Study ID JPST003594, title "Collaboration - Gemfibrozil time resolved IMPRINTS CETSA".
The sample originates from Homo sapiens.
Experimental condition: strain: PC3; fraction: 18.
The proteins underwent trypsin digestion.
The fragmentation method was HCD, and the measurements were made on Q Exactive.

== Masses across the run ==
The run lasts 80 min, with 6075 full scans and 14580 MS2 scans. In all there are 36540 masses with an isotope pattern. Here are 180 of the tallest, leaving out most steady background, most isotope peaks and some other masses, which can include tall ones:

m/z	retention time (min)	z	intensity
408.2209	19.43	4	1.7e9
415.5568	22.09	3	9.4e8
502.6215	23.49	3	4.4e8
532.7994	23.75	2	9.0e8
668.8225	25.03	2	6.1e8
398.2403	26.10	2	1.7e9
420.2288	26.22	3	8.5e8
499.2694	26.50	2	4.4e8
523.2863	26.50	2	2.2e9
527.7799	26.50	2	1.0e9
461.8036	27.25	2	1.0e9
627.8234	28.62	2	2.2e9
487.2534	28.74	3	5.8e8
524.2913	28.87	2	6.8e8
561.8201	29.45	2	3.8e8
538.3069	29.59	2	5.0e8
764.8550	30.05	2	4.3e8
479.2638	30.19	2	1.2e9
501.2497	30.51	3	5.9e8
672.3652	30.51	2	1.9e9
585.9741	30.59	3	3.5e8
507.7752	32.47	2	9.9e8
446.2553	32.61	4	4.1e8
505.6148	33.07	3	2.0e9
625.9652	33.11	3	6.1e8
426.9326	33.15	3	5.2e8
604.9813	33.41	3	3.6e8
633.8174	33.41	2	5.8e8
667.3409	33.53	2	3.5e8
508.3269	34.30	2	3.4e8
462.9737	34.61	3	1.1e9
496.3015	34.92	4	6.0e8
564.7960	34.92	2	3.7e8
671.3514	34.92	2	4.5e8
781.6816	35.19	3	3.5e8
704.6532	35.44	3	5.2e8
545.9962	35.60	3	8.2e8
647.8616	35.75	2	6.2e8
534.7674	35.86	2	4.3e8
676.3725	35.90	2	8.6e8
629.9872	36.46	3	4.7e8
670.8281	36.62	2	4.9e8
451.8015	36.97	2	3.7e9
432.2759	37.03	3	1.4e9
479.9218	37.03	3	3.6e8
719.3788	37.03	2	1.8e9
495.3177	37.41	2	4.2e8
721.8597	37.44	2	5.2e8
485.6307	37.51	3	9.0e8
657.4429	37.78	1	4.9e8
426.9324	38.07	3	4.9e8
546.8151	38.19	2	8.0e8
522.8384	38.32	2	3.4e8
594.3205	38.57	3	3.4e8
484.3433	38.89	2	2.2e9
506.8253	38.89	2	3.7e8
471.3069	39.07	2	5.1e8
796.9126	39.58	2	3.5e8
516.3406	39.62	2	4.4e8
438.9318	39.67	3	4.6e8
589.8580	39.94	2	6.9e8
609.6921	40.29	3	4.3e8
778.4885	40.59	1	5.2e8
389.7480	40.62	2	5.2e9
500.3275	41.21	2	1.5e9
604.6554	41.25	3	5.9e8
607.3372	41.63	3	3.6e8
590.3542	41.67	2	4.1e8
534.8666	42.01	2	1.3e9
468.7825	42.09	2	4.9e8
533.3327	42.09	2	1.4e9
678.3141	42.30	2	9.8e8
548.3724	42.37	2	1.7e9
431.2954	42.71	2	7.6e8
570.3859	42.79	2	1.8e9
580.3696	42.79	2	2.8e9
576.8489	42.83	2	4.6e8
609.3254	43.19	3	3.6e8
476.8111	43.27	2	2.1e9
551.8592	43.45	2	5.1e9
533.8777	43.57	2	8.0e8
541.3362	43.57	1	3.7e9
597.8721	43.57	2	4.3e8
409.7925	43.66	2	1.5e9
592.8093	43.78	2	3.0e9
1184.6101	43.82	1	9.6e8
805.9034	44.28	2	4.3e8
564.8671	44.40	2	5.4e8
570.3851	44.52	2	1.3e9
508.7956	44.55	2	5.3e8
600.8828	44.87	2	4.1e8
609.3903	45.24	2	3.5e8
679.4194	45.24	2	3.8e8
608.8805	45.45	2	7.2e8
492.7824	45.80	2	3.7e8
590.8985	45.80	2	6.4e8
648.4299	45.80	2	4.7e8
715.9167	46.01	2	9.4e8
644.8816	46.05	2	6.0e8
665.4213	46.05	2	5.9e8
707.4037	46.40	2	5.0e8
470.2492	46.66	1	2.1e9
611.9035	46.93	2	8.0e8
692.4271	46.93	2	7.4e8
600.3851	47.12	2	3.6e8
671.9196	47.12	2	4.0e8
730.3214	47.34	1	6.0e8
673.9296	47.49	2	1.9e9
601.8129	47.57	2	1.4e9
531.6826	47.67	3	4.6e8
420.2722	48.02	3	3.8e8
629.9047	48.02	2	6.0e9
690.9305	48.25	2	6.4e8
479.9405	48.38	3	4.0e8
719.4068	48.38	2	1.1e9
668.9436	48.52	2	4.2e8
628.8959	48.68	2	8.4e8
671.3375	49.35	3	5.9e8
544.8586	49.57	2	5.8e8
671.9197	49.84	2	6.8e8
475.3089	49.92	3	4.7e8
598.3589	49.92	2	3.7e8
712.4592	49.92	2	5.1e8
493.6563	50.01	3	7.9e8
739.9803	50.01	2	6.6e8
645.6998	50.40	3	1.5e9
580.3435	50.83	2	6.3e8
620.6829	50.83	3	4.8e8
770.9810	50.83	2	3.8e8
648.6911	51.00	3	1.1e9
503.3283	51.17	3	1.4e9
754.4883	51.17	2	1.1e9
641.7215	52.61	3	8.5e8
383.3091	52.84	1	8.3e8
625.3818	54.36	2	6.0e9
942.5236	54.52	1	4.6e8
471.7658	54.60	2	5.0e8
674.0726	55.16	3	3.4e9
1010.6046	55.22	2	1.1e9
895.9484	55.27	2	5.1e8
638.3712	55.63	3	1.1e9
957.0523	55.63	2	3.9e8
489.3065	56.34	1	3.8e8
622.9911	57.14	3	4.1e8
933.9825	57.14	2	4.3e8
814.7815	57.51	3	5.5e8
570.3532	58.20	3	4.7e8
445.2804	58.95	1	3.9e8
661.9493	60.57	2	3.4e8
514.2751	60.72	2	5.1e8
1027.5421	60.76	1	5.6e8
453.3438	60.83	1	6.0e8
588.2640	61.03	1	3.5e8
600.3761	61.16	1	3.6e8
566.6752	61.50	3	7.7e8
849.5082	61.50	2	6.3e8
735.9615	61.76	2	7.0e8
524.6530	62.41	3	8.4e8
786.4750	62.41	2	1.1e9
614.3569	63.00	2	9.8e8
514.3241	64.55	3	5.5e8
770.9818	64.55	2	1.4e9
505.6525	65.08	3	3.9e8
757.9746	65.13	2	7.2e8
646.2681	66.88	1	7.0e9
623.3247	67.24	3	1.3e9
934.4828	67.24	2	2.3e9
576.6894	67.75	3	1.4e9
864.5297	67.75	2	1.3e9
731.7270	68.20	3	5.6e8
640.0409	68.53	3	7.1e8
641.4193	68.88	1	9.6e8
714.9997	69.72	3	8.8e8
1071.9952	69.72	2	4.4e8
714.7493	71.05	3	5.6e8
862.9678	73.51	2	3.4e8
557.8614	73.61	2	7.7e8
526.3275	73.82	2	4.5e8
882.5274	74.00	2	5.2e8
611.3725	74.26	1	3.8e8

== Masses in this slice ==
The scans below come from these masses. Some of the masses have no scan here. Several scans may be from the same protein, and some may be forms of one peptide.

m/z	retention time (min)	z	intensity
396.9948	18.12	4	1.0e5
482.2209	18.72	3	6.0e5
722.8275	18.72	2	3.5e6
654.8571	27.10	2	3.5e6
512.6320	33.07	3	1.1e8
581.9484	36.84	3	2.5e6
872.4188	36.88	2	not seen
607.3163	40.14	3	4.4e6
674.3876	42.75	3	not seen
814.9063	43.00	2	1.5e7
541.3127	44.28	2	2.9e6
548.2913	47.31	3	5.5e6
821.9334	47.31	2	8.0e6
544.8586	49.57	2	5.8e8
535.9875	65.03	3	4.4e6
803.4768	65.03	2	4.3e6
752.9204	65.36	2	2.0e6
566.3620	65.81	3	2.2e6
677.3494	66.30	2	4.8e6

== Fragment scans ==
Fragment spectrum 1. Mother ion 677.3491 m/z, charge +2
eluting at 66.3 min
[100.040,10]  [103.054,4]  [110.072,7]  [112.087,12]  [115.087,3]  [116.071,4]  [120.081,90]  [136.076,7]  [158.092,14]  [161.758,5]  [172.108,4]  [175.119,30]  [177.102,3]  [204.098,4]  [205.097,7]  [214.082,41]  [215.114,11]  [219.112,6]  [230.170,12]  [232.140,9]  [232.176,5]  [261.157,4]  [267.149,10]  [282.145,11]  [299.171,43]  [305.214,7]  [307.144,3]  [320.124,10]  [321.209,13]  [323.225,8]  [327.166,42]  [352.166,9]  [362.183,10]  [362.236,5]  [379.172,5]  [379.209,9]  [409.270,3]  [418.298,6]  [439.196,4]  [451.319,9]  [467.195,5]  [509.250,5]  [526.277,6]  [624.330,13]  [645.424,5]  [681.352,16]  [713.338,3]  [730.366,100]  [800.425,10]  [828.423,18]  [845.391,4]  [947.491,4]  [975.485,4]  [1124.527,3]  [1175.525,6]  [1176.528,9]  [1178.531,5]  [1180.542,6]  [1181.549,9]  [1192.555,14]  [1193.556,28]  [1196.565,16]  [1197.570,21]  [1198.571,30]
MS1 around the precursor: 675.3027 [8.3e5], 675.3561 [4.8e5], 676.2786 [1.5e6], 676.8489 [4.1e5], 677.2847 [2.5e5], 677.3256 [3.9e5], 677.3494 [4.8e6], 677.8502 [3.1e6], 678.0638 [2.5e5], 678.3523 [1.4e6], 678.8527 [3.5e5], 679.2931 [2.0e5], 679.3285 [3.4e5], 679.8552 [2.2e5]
Proposed peptide: [TMTpro]-GFDGFFFGR [secure]
From: Lysosomal alpha-mannosidase (MAN2B1, O00754)
Annotated peaks:
ion	m/z
y1	175.12
y2	232.14
y3	379.21
y4	526.28
y6	730.37
y7	845.39
b1	362.24
b3	624.33
b4	681.35
b5	828.42
b6	975.49
y1-NH3	158.09
y2-NH3	215.11
y3-NH3	362.18
y4-NH3	509.25
y6-NH3	713.34
a5	800.43
a6	947.49
internal GF-CO	177.10
internal GF	205.10
internal FDG	320.12
internal GFF	352.17
internal FDGF	467.20
immonium R-NH3	112.09
immonium F	120.08
intact tag	305.21

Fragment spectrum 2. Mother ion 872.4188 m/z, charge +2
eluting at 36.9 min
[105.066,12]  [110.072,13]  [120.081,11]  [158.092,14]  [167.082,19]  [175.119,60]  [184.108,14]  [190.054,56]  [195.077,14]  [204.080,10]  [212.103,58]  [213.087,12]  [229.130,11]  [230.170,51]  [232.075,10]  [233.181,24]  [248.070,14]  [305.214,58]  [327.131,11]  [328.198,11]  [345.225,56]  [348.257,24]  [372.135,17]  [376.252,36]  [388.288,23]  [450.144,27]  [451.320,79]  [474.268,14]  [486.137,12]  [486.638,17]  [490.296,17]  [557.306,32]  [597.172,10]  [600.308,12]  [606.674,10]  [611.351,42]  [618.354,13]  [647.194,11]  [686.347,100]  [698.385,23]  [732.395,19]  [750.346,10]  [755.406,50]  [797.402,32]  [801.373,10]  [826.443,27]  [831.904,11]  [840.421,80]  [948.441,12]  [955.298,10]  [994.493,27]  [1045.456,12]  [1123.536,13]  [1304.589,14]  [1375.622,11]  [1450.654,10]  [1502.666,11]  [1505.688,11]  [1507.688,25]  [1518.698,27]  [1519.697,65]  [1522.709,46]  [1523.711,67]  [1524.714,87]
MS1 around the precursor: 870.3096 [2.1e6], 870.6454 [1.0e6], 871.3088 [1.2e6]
Proposed peptide: [TMTpro]-ANQNFDEM[Oxidation]EGIR [secure]
From: Kinase D-interacting substrate of 220 kDa (KIDINS220, Q9ULH0)
Annotated peaks:
ion	m/z
y1	175.12
y3	345.23
y4	474.27
y6	750.35
b1	376.25
b2	490.30
b3	618.35
b4	732.40
b6	994.49
b7	1123.54
y1-NH3	158.09
y3-NH3	328.20
y5-CH4SO	557.31
y6-CH4SO	686.35
y7-CH4SO	801.37
y8-CH4SO	948.44
y11-CH4SO	1304.59
a1	348.26
p-CH4SO++	840.42
immonium F	120.08
intact tag	305.21

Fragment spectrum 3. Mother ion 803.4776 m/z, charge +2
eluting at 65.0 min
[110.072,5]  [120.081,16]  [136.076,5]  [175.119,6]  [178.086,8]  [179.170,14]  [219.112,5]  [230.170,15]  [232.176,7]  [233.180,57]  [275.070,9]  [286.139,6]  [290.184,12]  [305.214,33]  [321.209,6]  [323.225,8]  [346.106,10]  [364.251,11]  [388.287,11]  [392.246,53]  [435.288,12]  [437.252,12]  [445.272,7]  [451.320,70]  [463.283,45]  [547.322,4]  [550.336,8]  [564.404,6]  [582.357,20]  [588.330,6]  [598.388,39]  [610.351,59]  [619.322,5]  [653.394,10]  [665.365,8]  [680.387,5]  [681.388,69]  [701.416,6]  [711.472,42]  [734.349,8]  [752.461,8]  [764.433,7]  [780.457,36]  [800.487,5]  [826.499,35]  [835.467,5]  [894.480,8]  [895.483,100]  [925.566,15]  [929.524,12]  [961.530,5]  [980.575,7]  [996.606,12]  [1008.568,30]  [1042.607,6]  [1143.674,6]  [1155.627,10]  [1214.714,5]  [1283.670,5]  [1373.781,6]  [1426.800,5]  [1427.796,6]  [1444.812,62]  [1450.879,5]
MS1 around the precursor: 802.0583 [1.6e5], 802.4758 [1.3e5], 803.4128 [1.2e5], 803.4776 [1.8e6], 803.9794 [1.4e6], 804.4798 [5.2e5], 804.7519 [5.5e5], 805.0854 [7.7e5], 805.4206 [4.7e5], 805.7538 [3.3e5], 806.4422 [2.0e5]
Proposed peptide: [TMTpro]-SAFAVDLFK[TMTpro] [secure]
From: Serpin B5 (SERPINB5, P36952)
Annotated peaks:
ion	m/z
y1	451.32
y2	598.39
y3	711.47
y4	826.50
y5	925.57
y6	996.61
y7	1143.67
y8	1214.71
b1	392.25
b2	463.28
b3	610.35
b4	681.39
b5	780.46
b6	895.48
b7	1008.57
b8	1155.63
b2-H2O	445.27
a1	364.25
a2	435.29
a3	582.36
a4	653.39
a5	752.46
a7	980.58
internal AF	219.11
internal AVD	286.14
immonium F	120.08
intact tag	305.21

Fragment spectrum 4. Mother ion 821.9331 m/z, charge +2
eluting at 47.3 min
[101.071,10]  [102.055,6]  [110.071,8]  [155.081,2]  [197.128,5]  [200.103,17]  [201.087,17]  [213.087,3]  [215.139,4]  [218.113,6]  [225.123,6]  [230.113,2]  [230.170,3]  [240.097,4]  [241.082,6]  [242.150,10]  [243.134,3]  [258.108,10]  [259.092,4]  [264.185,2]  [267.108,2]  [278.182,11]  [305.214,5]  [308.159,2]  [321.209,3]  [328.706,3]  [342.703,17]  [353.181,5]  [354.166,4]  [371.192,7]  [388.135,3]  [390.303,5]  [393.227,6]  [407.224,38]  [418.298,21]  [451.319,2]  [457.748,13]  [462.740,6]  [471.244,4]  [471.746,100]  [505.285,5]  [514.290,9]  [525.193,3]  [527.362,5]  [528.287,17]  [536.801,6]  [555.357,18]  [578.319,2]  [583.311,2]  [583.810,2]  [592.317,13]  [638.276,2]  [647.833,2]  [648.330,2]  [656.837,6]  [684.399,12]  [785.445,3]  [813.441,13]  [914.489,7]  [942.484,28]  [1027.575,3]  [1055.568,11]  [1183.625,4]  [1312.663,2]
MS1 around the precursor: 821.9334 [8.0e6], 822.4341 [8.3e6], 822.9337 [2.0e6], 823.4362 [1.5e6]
Proposed peptide: [TMTpro]-LHEEEIQELQA [secure]
From: Vimentin (VIM, P08670)
Annotated peaks:
ion	m/z
y2	218.11
b1	418.30
b2	555.36
b3	684.40
b4	813.44
b5	942.48
b5++	471.75
b6	1055.57
b6++	528.29
b7	1183.63
b7++	592.32
b8	1312.66
b8++	656.84
y2-H2O	200.10
y2-NH3	201.09
b5-H2O++	462.74
b7-H2O++	583.31
b8-H2O++	647.83
b8-NH3++	648.33
a1	390.30
a2	527.36
a4	785.45
a5	914.49
a6	1027.58
internal EI-CO	215.14
internal EI-H2O	225.12
internal QE-CO	230.11
internal QE-H2O	240.10
internal EE-H2O	241.08
internal IQ	242.15
internal EI	243.13
internal QE	258.11
internal EE	259.09
internal HE	267.11
internal EIQ-H2O	353.18
internal EIQ	371.19
internal EEE	388.14
internal HEEE	525.19
immonium Q	101.07
immonium E	102.06
immonium H	110.07
intact tag	305.21
b7-H2O++ M+1	583.81

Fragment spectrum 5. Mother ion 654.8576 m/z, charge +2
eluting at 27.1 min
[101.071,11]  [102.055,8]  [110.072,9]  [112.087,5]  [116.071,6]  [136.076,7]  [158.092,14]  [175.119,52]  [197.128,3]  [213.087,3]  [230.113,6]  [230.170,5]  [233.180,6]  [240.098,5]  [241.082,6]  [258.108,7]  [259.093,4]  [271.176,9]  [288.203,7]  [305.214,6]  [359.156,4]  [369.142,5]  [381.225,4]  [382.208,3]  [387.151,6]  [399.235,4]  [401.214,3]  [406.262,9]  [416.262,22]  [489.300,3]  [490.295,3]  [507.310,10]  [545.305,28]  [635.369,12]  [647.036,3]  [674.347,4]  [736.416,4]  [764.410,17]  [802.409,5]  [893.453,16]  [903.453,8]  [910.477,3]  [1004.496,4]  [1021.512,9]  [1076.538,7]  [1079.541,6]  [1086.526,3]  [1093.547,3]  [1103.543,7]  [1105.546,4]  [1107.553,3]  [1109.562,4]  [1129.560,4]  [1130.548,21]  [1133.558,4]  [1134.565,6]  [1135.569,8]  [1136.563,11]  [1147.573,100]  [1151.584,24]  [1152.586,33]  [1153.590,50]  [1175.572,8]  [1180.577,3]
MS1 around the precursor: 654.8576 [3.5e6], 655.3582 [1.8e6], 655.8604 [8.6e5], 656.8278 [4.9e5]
Proposed peptide: [TMTpro]-TTQEEQLR [secure]
From: Nucleoprotein TPR (TPR, P12270)
Annotated peaks:
ion	m/z
y1	175.12
y2	288.20
y3	416.26
y4	545.31
y5	674.35
y6	802.41
y7	903.45
b1	406.26
b2	507.31
b3	635.37
b4	764.41
b5	893.45
b6	1021.51
y1-NH3	158.09
y2-NH3	271.18
y3-NH3	399.24
b2-H2O	489.30
a4	736.42
internal TQE	359.16
internal QEE-H2O	369.14
internal QEE	387.15
immonium Q	101.07
immonium E	102.06
immonium R-NH3	112.09
intact tag	305.21

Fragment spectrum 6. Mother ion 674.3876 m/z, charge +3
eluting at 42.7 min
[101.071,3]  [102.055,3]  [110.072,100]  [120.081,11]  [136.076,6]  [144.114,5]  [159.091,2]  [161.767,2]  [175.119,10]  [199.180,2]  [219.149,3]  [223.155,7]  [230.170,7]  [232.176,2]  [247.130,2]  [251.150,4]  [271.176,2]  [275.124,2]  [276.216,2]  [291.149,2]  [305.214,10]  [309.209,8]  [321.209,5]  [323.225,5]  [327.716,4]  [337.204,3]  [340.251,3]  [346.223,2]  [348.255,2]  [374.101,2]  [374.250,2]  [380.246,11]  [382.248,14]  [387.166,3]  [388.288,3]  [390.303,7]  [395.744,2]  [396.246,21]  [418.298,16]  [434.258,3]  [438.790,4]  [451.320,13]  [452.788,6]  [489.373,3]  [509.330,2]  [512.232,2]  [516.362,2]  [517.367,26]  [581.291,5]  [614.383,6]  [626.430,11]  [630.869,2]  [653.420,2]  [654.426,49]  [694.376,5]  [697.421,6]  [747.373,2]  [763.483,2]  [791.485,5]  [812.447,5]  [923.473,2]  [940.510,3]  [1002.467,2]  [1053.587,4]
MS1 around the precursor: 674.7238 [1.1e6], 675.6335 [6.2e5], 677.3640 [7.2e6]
Proposed peptide: [TMTpro]-LVHHILQDM[Oxidation]YK[TMTpro] [secure]
From: THUMP domain-containing protein 1 (THUMPD1, Q9NXG2)
Annotated peaks:
ion	m/z
y1	451.32
y2	614.38
b1	418.30
b2	517.37
b3	654.43
b3++	327.72
b4	791.49
b4++	396.25
b5++	452.79
b6++	509.33
b8++	630.87
y3-CH4SO	697.42
y4-CH4SO	812.45
y5-CH4SO	940.51
y6-CH4SO	1053.59
a1	390.30
a2	489.37
a3	626.43
internal HI-CO	223.16
internal HH-CO	247.13
internal HI	251.15
internal HH	275.12
immonium Q	101.07
immonium H	110.07
immonium Y	136.08
intact tag	305.21

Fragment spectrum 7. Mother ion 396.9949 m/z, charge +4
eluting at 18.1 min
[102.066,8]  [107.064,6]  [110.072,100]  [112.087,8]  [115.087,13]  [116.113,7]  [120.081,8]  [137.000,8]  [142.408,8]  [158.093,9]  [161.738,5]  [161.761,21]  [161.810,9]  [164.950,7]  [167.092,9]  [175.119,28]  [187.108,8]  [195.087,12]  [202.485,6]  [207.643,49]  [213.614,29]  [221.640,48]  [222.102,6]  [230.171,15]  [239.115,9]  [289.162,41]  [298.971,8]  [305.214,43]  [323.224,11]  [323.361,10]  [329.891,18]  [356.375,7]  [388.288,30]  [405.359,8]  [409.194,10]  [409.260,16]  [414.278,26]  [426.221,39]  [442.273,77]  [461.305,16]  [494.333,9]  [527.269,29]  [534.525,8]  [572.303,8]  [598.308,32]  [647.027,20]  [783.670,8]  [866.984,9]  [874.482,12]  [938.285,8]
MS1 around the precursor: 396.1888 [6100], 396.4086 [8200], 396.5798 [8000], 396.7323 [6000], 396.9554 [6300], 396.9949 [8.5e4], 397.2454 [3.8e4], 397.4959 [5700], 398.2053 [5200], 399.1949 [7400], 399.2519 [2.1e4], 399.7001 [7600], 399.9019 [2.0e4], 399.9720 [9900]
Proposed peptide: [TMTpro]-HLK[TMTpro]ATHGGR [secure]
From: Adenine phosphoribosyltransferase (APRT, P07741)
Annotated peaks:
ion	m/z
y1	175.12
y3	289.16
y4	426.22
y4++	213.61
y5	527.27
y6	598.31
b1	442.27
b1++	221.64
b3++	494.33
b3+++	329.89
y1-NH3	158.09
y4-NH3	409.19
a1	414.28
internal HG-CO	167.09
internal HG	195.09
internal TH	239.12
immonium H	110.07
immonium R-NH3	112.09
intact tag	305.21

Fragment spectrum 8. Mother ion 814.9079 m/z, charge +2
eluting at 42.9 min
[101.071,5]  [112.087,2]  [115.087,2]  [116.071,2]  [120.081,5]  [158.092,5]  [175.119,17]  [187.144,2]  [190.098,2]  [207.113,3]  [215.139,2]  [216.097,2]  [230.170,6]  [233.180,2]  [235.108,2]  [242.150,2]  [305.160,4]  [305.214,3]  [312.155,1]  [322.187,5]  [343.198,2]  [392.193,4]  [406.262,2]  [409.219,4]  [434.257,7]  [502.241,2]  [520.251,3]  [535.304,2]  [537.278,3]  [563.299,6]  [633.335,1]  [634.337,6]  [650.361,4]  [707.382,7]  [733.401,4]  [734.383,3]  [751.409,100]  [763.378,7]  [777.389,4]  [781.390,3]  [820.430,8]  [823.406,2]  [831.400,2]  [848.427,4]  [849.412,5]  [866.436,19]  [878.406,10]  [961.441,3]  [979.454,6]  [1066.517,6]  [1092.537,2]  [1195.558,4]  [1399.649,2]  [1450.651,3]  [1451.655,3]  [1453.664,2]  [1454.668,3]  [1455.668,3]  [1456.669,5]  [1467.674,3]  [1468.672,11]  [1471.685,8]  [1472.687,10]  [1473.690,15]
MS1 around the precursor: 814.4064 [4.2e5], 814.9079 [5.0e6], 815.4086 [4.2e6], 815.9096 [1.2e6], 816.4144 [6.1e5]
Proposed peptide: [TMTpro]-EEAEN[Deamidated]TLQSFR [secure]
From: Vimentin (VIM, P08670)
Annotated peaks:
ion	m/z
y1	175.12
y2	322.19
y3	409.22
y4	537.28
y5	650.36
y6	751.41
y7	866.44
y9	1066.52
y10	1195.56
b1	434.26
b2	563.30
b3	634.34
b4	763.38
b5	878.41
b6	979.45
b7	1092.54
y1-NH3	158.09
y2-NH3	305.16
y3-NH3	392.19
y4-NH3	520.25
y5-NH3	633.34
y6-H2O	733.40
y6-NH3	734.38
y7-H2O	848.43
y7-NH3	849.41
b6-H2O	961.44
a1	406.26
a2	535.30
internal TL-CO	187.14
internal SF-CO	207.11
internal TL	215.14
internal QS	216.10
internal SF	235.11
internal LQ	242.15
internal TLQ	343.20
immonium Q	101.07
immonium R-NH3	112.09
immonium F	120.08
intact tag	305.21

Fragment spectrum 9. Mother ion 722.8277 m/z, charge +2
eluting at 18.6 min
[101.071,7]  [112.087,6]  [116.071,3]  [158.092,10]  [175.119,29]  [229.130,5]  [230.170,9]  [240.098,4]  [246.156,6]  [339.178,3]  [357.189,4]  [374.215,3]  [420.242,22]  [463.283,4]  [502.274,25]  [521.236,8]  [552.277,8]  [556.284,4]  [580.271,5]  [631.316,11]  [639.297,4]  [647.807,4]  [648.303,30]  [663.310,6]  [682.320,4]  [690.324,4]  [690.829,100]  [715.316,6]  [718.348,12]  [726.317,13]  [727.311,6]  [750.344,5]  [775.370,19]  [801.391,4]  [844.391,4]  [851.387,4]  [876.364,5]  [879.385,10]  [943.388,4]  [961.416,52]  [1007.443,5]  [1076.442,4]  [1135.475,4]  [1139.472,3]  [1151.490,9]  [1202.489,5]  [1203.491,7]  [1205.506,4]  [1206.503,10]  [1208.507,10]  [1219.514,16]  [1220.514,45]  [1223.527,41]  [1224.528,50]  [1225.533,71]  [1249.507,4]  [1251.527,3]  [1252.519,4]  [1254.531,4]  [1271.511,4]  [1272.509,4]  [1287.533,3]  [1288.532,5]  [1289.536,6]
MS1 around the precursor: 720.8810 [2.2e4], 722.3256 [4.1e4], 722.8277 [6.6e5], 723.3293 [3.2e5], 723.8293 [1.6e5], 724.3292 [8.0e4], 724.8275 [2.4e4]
Proposed peptide: [TMTpro]-DC[Carbamidomethyl]M[Oxidation]SEQQAR [secure]
From: Cytochrome c oxidase assembly factor 4 homolog, mitochondrial (COA4, Q9NYJ1)
Annotated peaks:
ion	m/z
y1	175.12
y2	246.16
y3	374.22
y4	502.27
y5	631.32
y6	718.35
b1	420.24
b2	580.27
b3	727.31
b5	943.39
y1-NH3	158.09
y2-NH3	229.13
y3-NH3	357.19
y7-CH4SO	801.39
y8-CH4SO	961.42
b3-CH4SO	663.31
b4-CH4SO	750.34
b5-CH4SO	879.39
b6-CH4SO	1007.44
b8-H2O	1252.52
a2	552.28
p-CH4SO++	690.83
immonium Q	101.07
immonium R-NH3	112.09

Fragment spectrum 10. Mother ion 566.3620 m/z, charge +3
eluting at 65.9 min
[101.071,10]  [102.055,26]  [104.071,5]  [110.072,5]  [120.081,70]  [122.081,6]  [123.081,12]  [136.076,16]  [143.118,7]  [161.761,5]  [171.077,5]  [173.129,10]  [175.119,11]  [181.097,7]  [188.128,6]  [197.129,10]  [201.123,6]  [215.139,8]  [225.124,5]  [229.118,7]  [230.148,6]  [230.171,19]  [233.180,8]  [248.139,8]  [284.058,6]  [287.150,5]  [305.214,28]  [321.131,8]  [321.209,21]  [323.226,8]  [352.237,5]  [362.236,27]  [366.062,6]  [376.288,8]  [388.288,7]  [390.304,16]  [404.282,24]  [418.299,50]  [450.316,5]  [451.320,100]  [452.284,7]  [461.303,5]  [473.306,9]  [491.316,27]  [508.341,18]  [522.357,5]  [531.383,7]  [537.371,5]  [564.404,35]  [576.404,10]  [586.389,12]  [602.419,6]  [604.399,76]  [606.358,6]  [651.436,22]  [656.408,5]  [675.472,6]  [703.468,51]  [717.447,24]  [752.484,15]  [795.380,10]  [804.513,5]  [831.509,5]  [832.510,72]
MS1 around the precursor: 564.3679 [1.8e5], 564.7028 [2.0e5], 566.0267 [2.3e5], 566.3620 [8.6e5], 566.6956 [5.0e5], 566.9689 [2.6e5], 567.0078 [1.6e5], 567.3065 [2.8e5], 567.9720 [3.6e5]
Proposed peptide: [TMTpro]-VSLVELTSLK[TMTpro] [secure]
From: Adenine phosphoribosyltransferase (APRT, P07741)
Annotated peaks:
ion	m/z
y1	451.32
y2	564.40
y3	651.44
y4	752.48
b1	404.28
b2	491.32
b3	604.40
b4	703.47
b5	832.51
b2-H2O	473.31
b3-H2O	586.39
a1	376.29
a3	576.40
a4	675.47
a5	804.51
internal SL-CO	173.13
internal LT-H2O	197.13
internal SL	201.12
internal LT	215.14
internal VE	229.12
immonium E	102.06
intact tag	305.21

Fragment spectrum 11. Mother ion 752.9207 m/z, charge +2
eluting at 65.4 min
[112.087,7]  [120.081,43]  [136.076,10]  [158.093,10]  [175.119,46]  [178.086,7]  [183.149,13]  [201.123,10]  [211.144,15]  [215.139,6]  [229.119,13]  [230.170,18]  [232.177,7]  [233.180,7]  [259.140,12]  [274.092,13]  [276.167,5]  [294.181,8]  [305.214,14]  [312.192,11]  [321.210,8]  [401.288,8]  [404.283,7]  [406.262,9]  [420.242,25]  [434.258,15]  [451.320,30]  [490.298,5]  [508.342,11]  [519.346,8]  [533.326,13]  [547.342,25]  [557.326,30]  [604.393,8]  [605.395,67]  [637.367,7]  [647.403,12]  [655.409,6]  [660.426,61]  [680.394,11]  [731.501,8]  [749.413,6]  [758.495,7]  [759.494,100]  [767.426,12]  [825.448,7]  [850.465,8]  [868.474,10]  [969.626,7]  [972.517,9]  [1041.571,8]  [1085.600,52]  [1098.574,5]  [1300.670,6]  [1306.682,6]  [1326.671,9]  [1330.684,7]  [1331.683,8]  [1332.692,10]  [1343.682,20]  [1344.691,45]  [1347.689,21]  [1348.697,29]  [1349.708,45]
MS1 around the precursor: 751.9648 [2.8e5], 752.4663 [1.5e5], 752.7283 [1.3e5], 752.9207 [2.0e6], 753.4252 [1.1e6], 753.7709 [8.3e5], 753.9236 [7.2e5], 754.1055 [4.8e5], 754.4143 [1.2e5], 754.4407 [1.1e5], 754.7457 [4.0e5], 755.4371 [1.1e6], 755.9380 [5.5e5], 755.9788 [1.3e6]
Proposed peptide: [TMTpro]-DLFSTFTITR [secure]
From: Lysosomal alpha-mannosidase (MAN2B1, O00754)
Annotated peaks:
ion	m/z
y1	175.12
y2	276.17
y4	490.30
y5	637.37
y7	825.45
y8	972.52
y9	1085.60
b1	420.24
b2	533.33
b3	680.39
b4	767.43
b5	868.47
y1-NH3	158.09
y2-NH3	259.14
b4-H2O	749.41
b5-H2O	850.47
b7-H2O	1098.57
immonium R-NH3	112.09
immonium F	120.08
intact tag	305.21

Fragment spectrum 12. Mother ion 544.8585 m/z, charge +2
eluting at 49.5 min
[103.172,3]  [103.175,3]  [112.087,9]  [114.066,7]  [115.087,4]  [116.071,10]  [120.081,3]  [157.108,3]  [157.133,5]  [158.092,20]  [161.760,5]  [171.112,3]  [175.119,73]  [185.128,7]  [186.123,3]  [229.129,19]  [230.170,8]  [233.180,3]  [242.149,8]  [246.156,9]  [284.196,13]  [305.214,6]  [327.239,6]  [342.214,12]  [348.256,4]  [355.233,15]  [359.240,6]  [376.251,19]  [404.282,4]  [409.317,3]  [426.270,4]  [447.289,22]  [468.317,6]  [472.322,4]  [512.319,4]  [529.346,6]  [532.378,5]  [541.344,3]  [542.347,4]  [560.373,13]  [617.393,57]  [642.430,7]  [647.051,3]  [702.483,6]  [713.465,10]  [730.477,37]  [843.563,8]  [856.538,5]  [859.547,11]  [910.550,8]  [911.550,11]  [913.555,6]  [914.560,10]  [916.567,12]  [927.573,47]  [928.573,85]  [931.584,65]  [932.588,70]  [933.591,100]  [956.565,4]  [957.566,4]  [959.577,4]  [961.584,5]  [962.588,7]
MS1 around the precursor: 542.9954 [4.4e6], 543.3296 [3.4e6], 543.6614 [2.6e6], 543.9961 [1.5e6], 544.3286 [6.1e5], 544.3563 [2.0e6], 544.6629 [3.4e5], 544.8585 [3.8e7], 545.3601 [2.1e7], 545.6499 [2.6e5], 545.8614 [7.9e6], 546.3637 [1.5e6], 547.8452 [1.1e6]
Proposed peptide: [TMTpro]-AAIGLLAR [secure]
From: Adenine phosphoribosyltransferase (APRT, P07741)
Annotated peaks:
ion	m/z
y1	175.12
y2	246.16
y3	359.24
y4	472.32
y5	529.35
y6	642.43
y7	713.47
b1	376.25
b2	447.29
b3	560.37
b4	617.39
b5	730.48
b6	843.56
y1-H2O	157.11
y1-NH3	158.09
y2-NH3	229.13
y3-NH3	342.21
y5-NH3	512.32
a1	348.26
a3	532.38
a5	702.48
internal AIG	242.15
internal IGL	284.20
internal AIGL	355.23
immonium R-NH3	112.09
intact tag	305.21

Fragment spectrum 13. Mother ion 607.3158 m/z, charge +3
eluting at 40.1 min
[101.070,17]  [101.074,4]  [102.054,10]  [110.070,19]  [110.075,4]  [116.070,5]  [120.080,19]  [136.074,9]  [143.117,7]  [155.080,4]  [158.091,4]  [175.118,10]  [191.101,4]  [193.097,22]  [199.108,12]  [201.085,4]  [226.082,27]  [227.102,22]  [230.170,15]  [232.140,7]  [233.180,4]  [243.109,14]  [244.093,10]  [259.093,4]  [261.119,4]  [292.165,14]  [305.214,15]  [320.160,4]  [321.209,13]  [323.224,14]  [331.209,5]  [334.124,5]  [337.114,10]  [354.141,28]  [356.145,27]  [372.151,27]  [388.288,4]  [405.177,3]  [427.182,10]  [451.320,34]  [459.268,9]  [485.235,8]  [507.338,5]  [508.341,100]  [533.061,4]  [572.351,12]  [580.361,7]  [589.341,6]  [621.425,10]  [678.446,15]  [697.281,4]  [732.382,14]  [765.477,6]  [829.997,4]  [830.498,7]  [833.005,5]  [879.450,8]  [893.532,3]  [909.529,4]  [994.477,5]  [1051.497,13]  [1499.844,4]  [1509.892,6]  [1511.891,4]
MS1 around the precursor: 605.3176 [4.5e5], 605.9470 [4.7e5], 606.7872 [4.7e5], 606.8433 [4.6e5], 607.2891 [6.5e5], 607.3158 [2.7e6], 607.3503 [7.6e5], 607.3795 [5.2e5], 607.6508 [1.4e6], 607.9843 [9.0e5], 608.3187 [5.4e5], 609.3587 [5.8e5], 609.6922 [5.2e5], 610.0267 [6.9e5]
Proposed peptide: ENQIPEEAGSSGLGK[TMTpro] [secure]
From: PCNA-associated factor (PCLAF, Q15004)
Annotated peaks:
ion	m/z
y1	451.32
y2	508.34
y3	621.43
y4	678.45
y5	765.48
y7	909.53
b2	244.09
b3	372.15
b4	485.24
b2-H2O	226.08
b3-H2O	354.14
a1	102.05
internal PEE	356.15
internal PEEA	427.18
immonium Q	101.07
intact tag	305.21

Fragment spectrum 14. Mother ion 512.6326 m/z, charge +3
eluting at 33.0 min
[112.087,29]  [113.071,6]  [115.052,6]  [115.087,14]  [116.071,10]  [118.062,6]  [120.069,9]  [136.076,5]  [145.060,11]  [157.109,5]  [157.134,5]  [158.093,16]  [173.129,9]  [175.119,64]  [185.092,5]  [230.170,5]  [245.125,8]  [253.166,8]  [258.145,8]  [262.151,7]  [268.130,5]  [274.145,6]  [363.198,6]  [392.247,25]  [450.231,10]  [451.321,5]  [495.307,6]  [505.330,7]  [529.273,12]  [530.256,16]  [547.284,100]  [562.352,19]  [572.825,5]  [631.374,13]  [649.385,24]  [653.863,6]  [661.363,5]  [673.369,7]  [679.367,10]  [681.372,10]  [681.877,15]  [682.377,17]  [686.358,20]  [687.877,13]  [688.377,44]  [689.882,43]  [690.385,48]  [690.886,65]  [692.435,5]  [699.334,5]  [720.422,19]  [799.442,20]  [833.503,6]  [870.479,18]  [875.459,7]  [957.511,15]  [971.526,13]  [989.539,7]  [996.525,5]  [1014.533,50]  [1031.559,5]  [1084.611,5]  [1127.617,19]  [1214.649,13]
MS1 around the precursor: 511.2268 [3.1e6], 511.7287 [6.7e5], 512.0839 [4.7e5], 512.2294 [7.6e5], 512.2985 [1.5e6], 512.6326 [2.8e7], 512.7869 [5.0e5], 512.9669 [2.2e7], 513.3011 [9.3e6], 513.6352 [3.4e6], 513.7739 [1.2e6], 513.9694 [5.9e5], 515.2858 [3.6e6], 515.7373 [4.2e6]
Proposed peptide: [TMTpro]-SLGSALRPSTSR [secure]
From: Vimentin (VIM, P08670)
Annotated peaks:
ion	m/z
y1	175.12
y2	262.15
y3	363.20
y4	450.23
y5	547.28
y5++	274.15
y10	1031.56
y11++	572.83
b1	392.25
b2	505.33
b3	562.35
b4	649.39
b5	720.42
b6	833.50
b7++	495.31
y1-H2O	157.11
y1-NH3	158.09
y2-NH3	245.13
y5-H2O	529.27
y5-NH3	530.26
y6-NH3	686.36
y7-NH3	799.44
y8-NH3	870.48
y9-NH3	957.51
y10-NH3	1014.53
y11-NH3	1127.62
b4-H2O	631.37
internal GS	145.06
internal PS	185.09
internal LGS	258.15
immonium R-NH3	112.09

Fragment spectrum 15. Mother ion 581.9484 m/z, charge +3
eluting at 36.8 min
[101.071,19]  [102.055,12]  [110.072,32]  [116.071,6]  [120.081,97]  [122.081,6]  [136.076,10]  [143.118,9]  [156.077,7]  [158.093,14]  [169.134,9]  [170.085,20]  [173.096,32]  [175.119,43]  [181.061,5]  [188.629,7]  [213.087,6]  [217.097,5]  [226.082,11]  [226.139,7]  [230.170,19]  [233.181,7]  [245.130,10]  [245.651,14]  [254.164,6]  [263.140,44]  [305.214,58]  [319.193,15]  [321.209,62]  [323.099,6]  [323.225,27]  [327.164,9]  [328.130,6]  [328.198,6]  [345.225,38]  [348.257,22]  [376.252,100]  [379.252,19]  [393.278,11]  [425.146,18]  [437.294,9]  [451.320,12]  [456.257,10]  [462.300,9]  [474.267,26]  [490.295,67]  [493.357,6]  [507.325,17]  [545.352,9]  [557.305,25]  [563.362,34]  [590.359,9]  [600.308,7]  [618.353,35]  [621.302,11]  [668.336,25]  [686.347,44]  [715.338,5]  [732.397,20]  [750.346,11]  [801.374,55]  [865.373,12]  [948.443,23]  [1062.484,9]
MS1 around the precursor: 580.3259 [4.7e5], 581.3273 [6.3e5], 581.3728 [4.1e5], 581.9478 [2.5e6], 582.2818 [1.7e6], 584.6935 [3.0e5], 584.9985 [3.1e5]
The same neutral mass as scan 2, in a different charge state and at about the same time. Shared peaks include that scan's b1, b2, b3, b4, y1, y3, y4 and y6.
Proposed peptide: [TMTpro]-ANQNFDEM[Oxidation]EGIR [secure]
From: Kinase D-interacting substrate of 220 kDa (KIDINS220, Q9ULH0)
Annotated peaks:
ion	m/z
y1	175.12
y3	345.23
y4	474.27
y5	621.30
y6	750.35
y7	865.37
b1	376.25
b2	490.30
b3	618.35
b4	732.40
y1-NH3	158.09
y3-NH3	328.20
y4-H2O	456.26
y5-CH4SO	557.31
y6-CH4SO	686.35
y7-CH4SO	801.37
y8-CH4SO	948.44
y9-CH4SO	1062.48
a1	348.26
a2	462.30
a3	590.36
immonium Q	101.07
immonium E	102.06
immonium F	120.08
intact tag	305.21

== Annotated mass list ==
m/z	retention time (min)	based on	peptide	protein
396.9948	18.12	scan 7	[TMTpro]-HLK[TMTpro]ATHGGR	APRT
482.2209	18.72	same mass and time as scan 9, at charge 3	[TMTpro]-DC[Carbamidomethyl]M[Oxidation]SEQQAR	COA4
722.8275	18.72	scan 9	[TMTpro]-DC[Carbamidomethyl]M[Oxidation]SEQQAR	COA4
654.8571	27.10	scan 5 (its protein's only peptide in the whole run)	[TMTpro]-TTQEEQLR	TPR (rests on one peptide)
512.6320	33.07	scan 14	[TMTpro]-SLGSALRPSTSR	VIM
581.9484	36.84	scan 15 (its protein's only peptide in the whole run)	[TMTpro]-ANQNFDEM[Oxidation]EGIR	KIDINS220 (rests on one peptide)
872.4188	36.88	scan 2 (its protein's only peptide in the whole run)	[TMTpro]-ANQNFDEM[Oxidation]EGIR	KIDINS220 (rests on one peptide)
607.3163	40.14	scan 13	ENQIPEEAGSSGLGK[TMTpro]	PCLAF
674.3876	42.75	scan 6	[TMTpro]-LVHHILQDM[Oxidation]YK[TMTpro]	THUMPD1
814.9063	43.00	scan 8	[TMTpro]-EEAEN[Deamidated]TLQSFR	VIM
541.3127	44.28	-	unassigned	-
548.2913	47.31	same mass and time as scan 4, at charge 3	[TMTpro]-LHEEEIQELQA	VIM
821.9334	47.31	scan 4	[TMTpro]-LHEEEIQELQA	VIM
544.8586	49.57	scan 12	[TMTpro]-AAIGLLAR	APRT
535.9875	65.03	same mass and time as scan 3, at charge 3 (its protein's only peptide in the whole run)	[TMTpro]-SAFAVDLFK[TMTpro]	SERPINB5 (rests on one peptide)
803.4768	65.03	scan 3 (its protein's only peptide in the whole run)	[TMTpro]-SAFAVDLFK[TMTpro]	SERPINB5 (rests on one peptide)
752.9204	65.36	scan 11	[TMTpro]-DLFSTFTITR	MAN2B1
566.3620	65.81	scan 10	[TMTpro]-VSLVELTSLK[TMTpro]	APRT
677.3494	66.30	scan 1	[TMTpro]-GFDGFFFGR	MAN2B1

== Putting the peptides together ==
- Scans 1 and 11: 2 peptides of Lysosomal alpha-mannosidase (MAN2B1, O00754). These scans cover residues 212-220 and 941-950 of its 1011 residues.
- Scans 4, 8 and 14: 3 peptides of Vimentin (VIM, P08670). These scans cover residues 39-50, 197-207 and 237-247 of its 466 residues.
- Scans 7, 10 and 12: 3 peptides of Adenine phosphoribosyltransferase (APRT, P07741). These scans cover residues 41-57 and 154-163 of its 180 residues.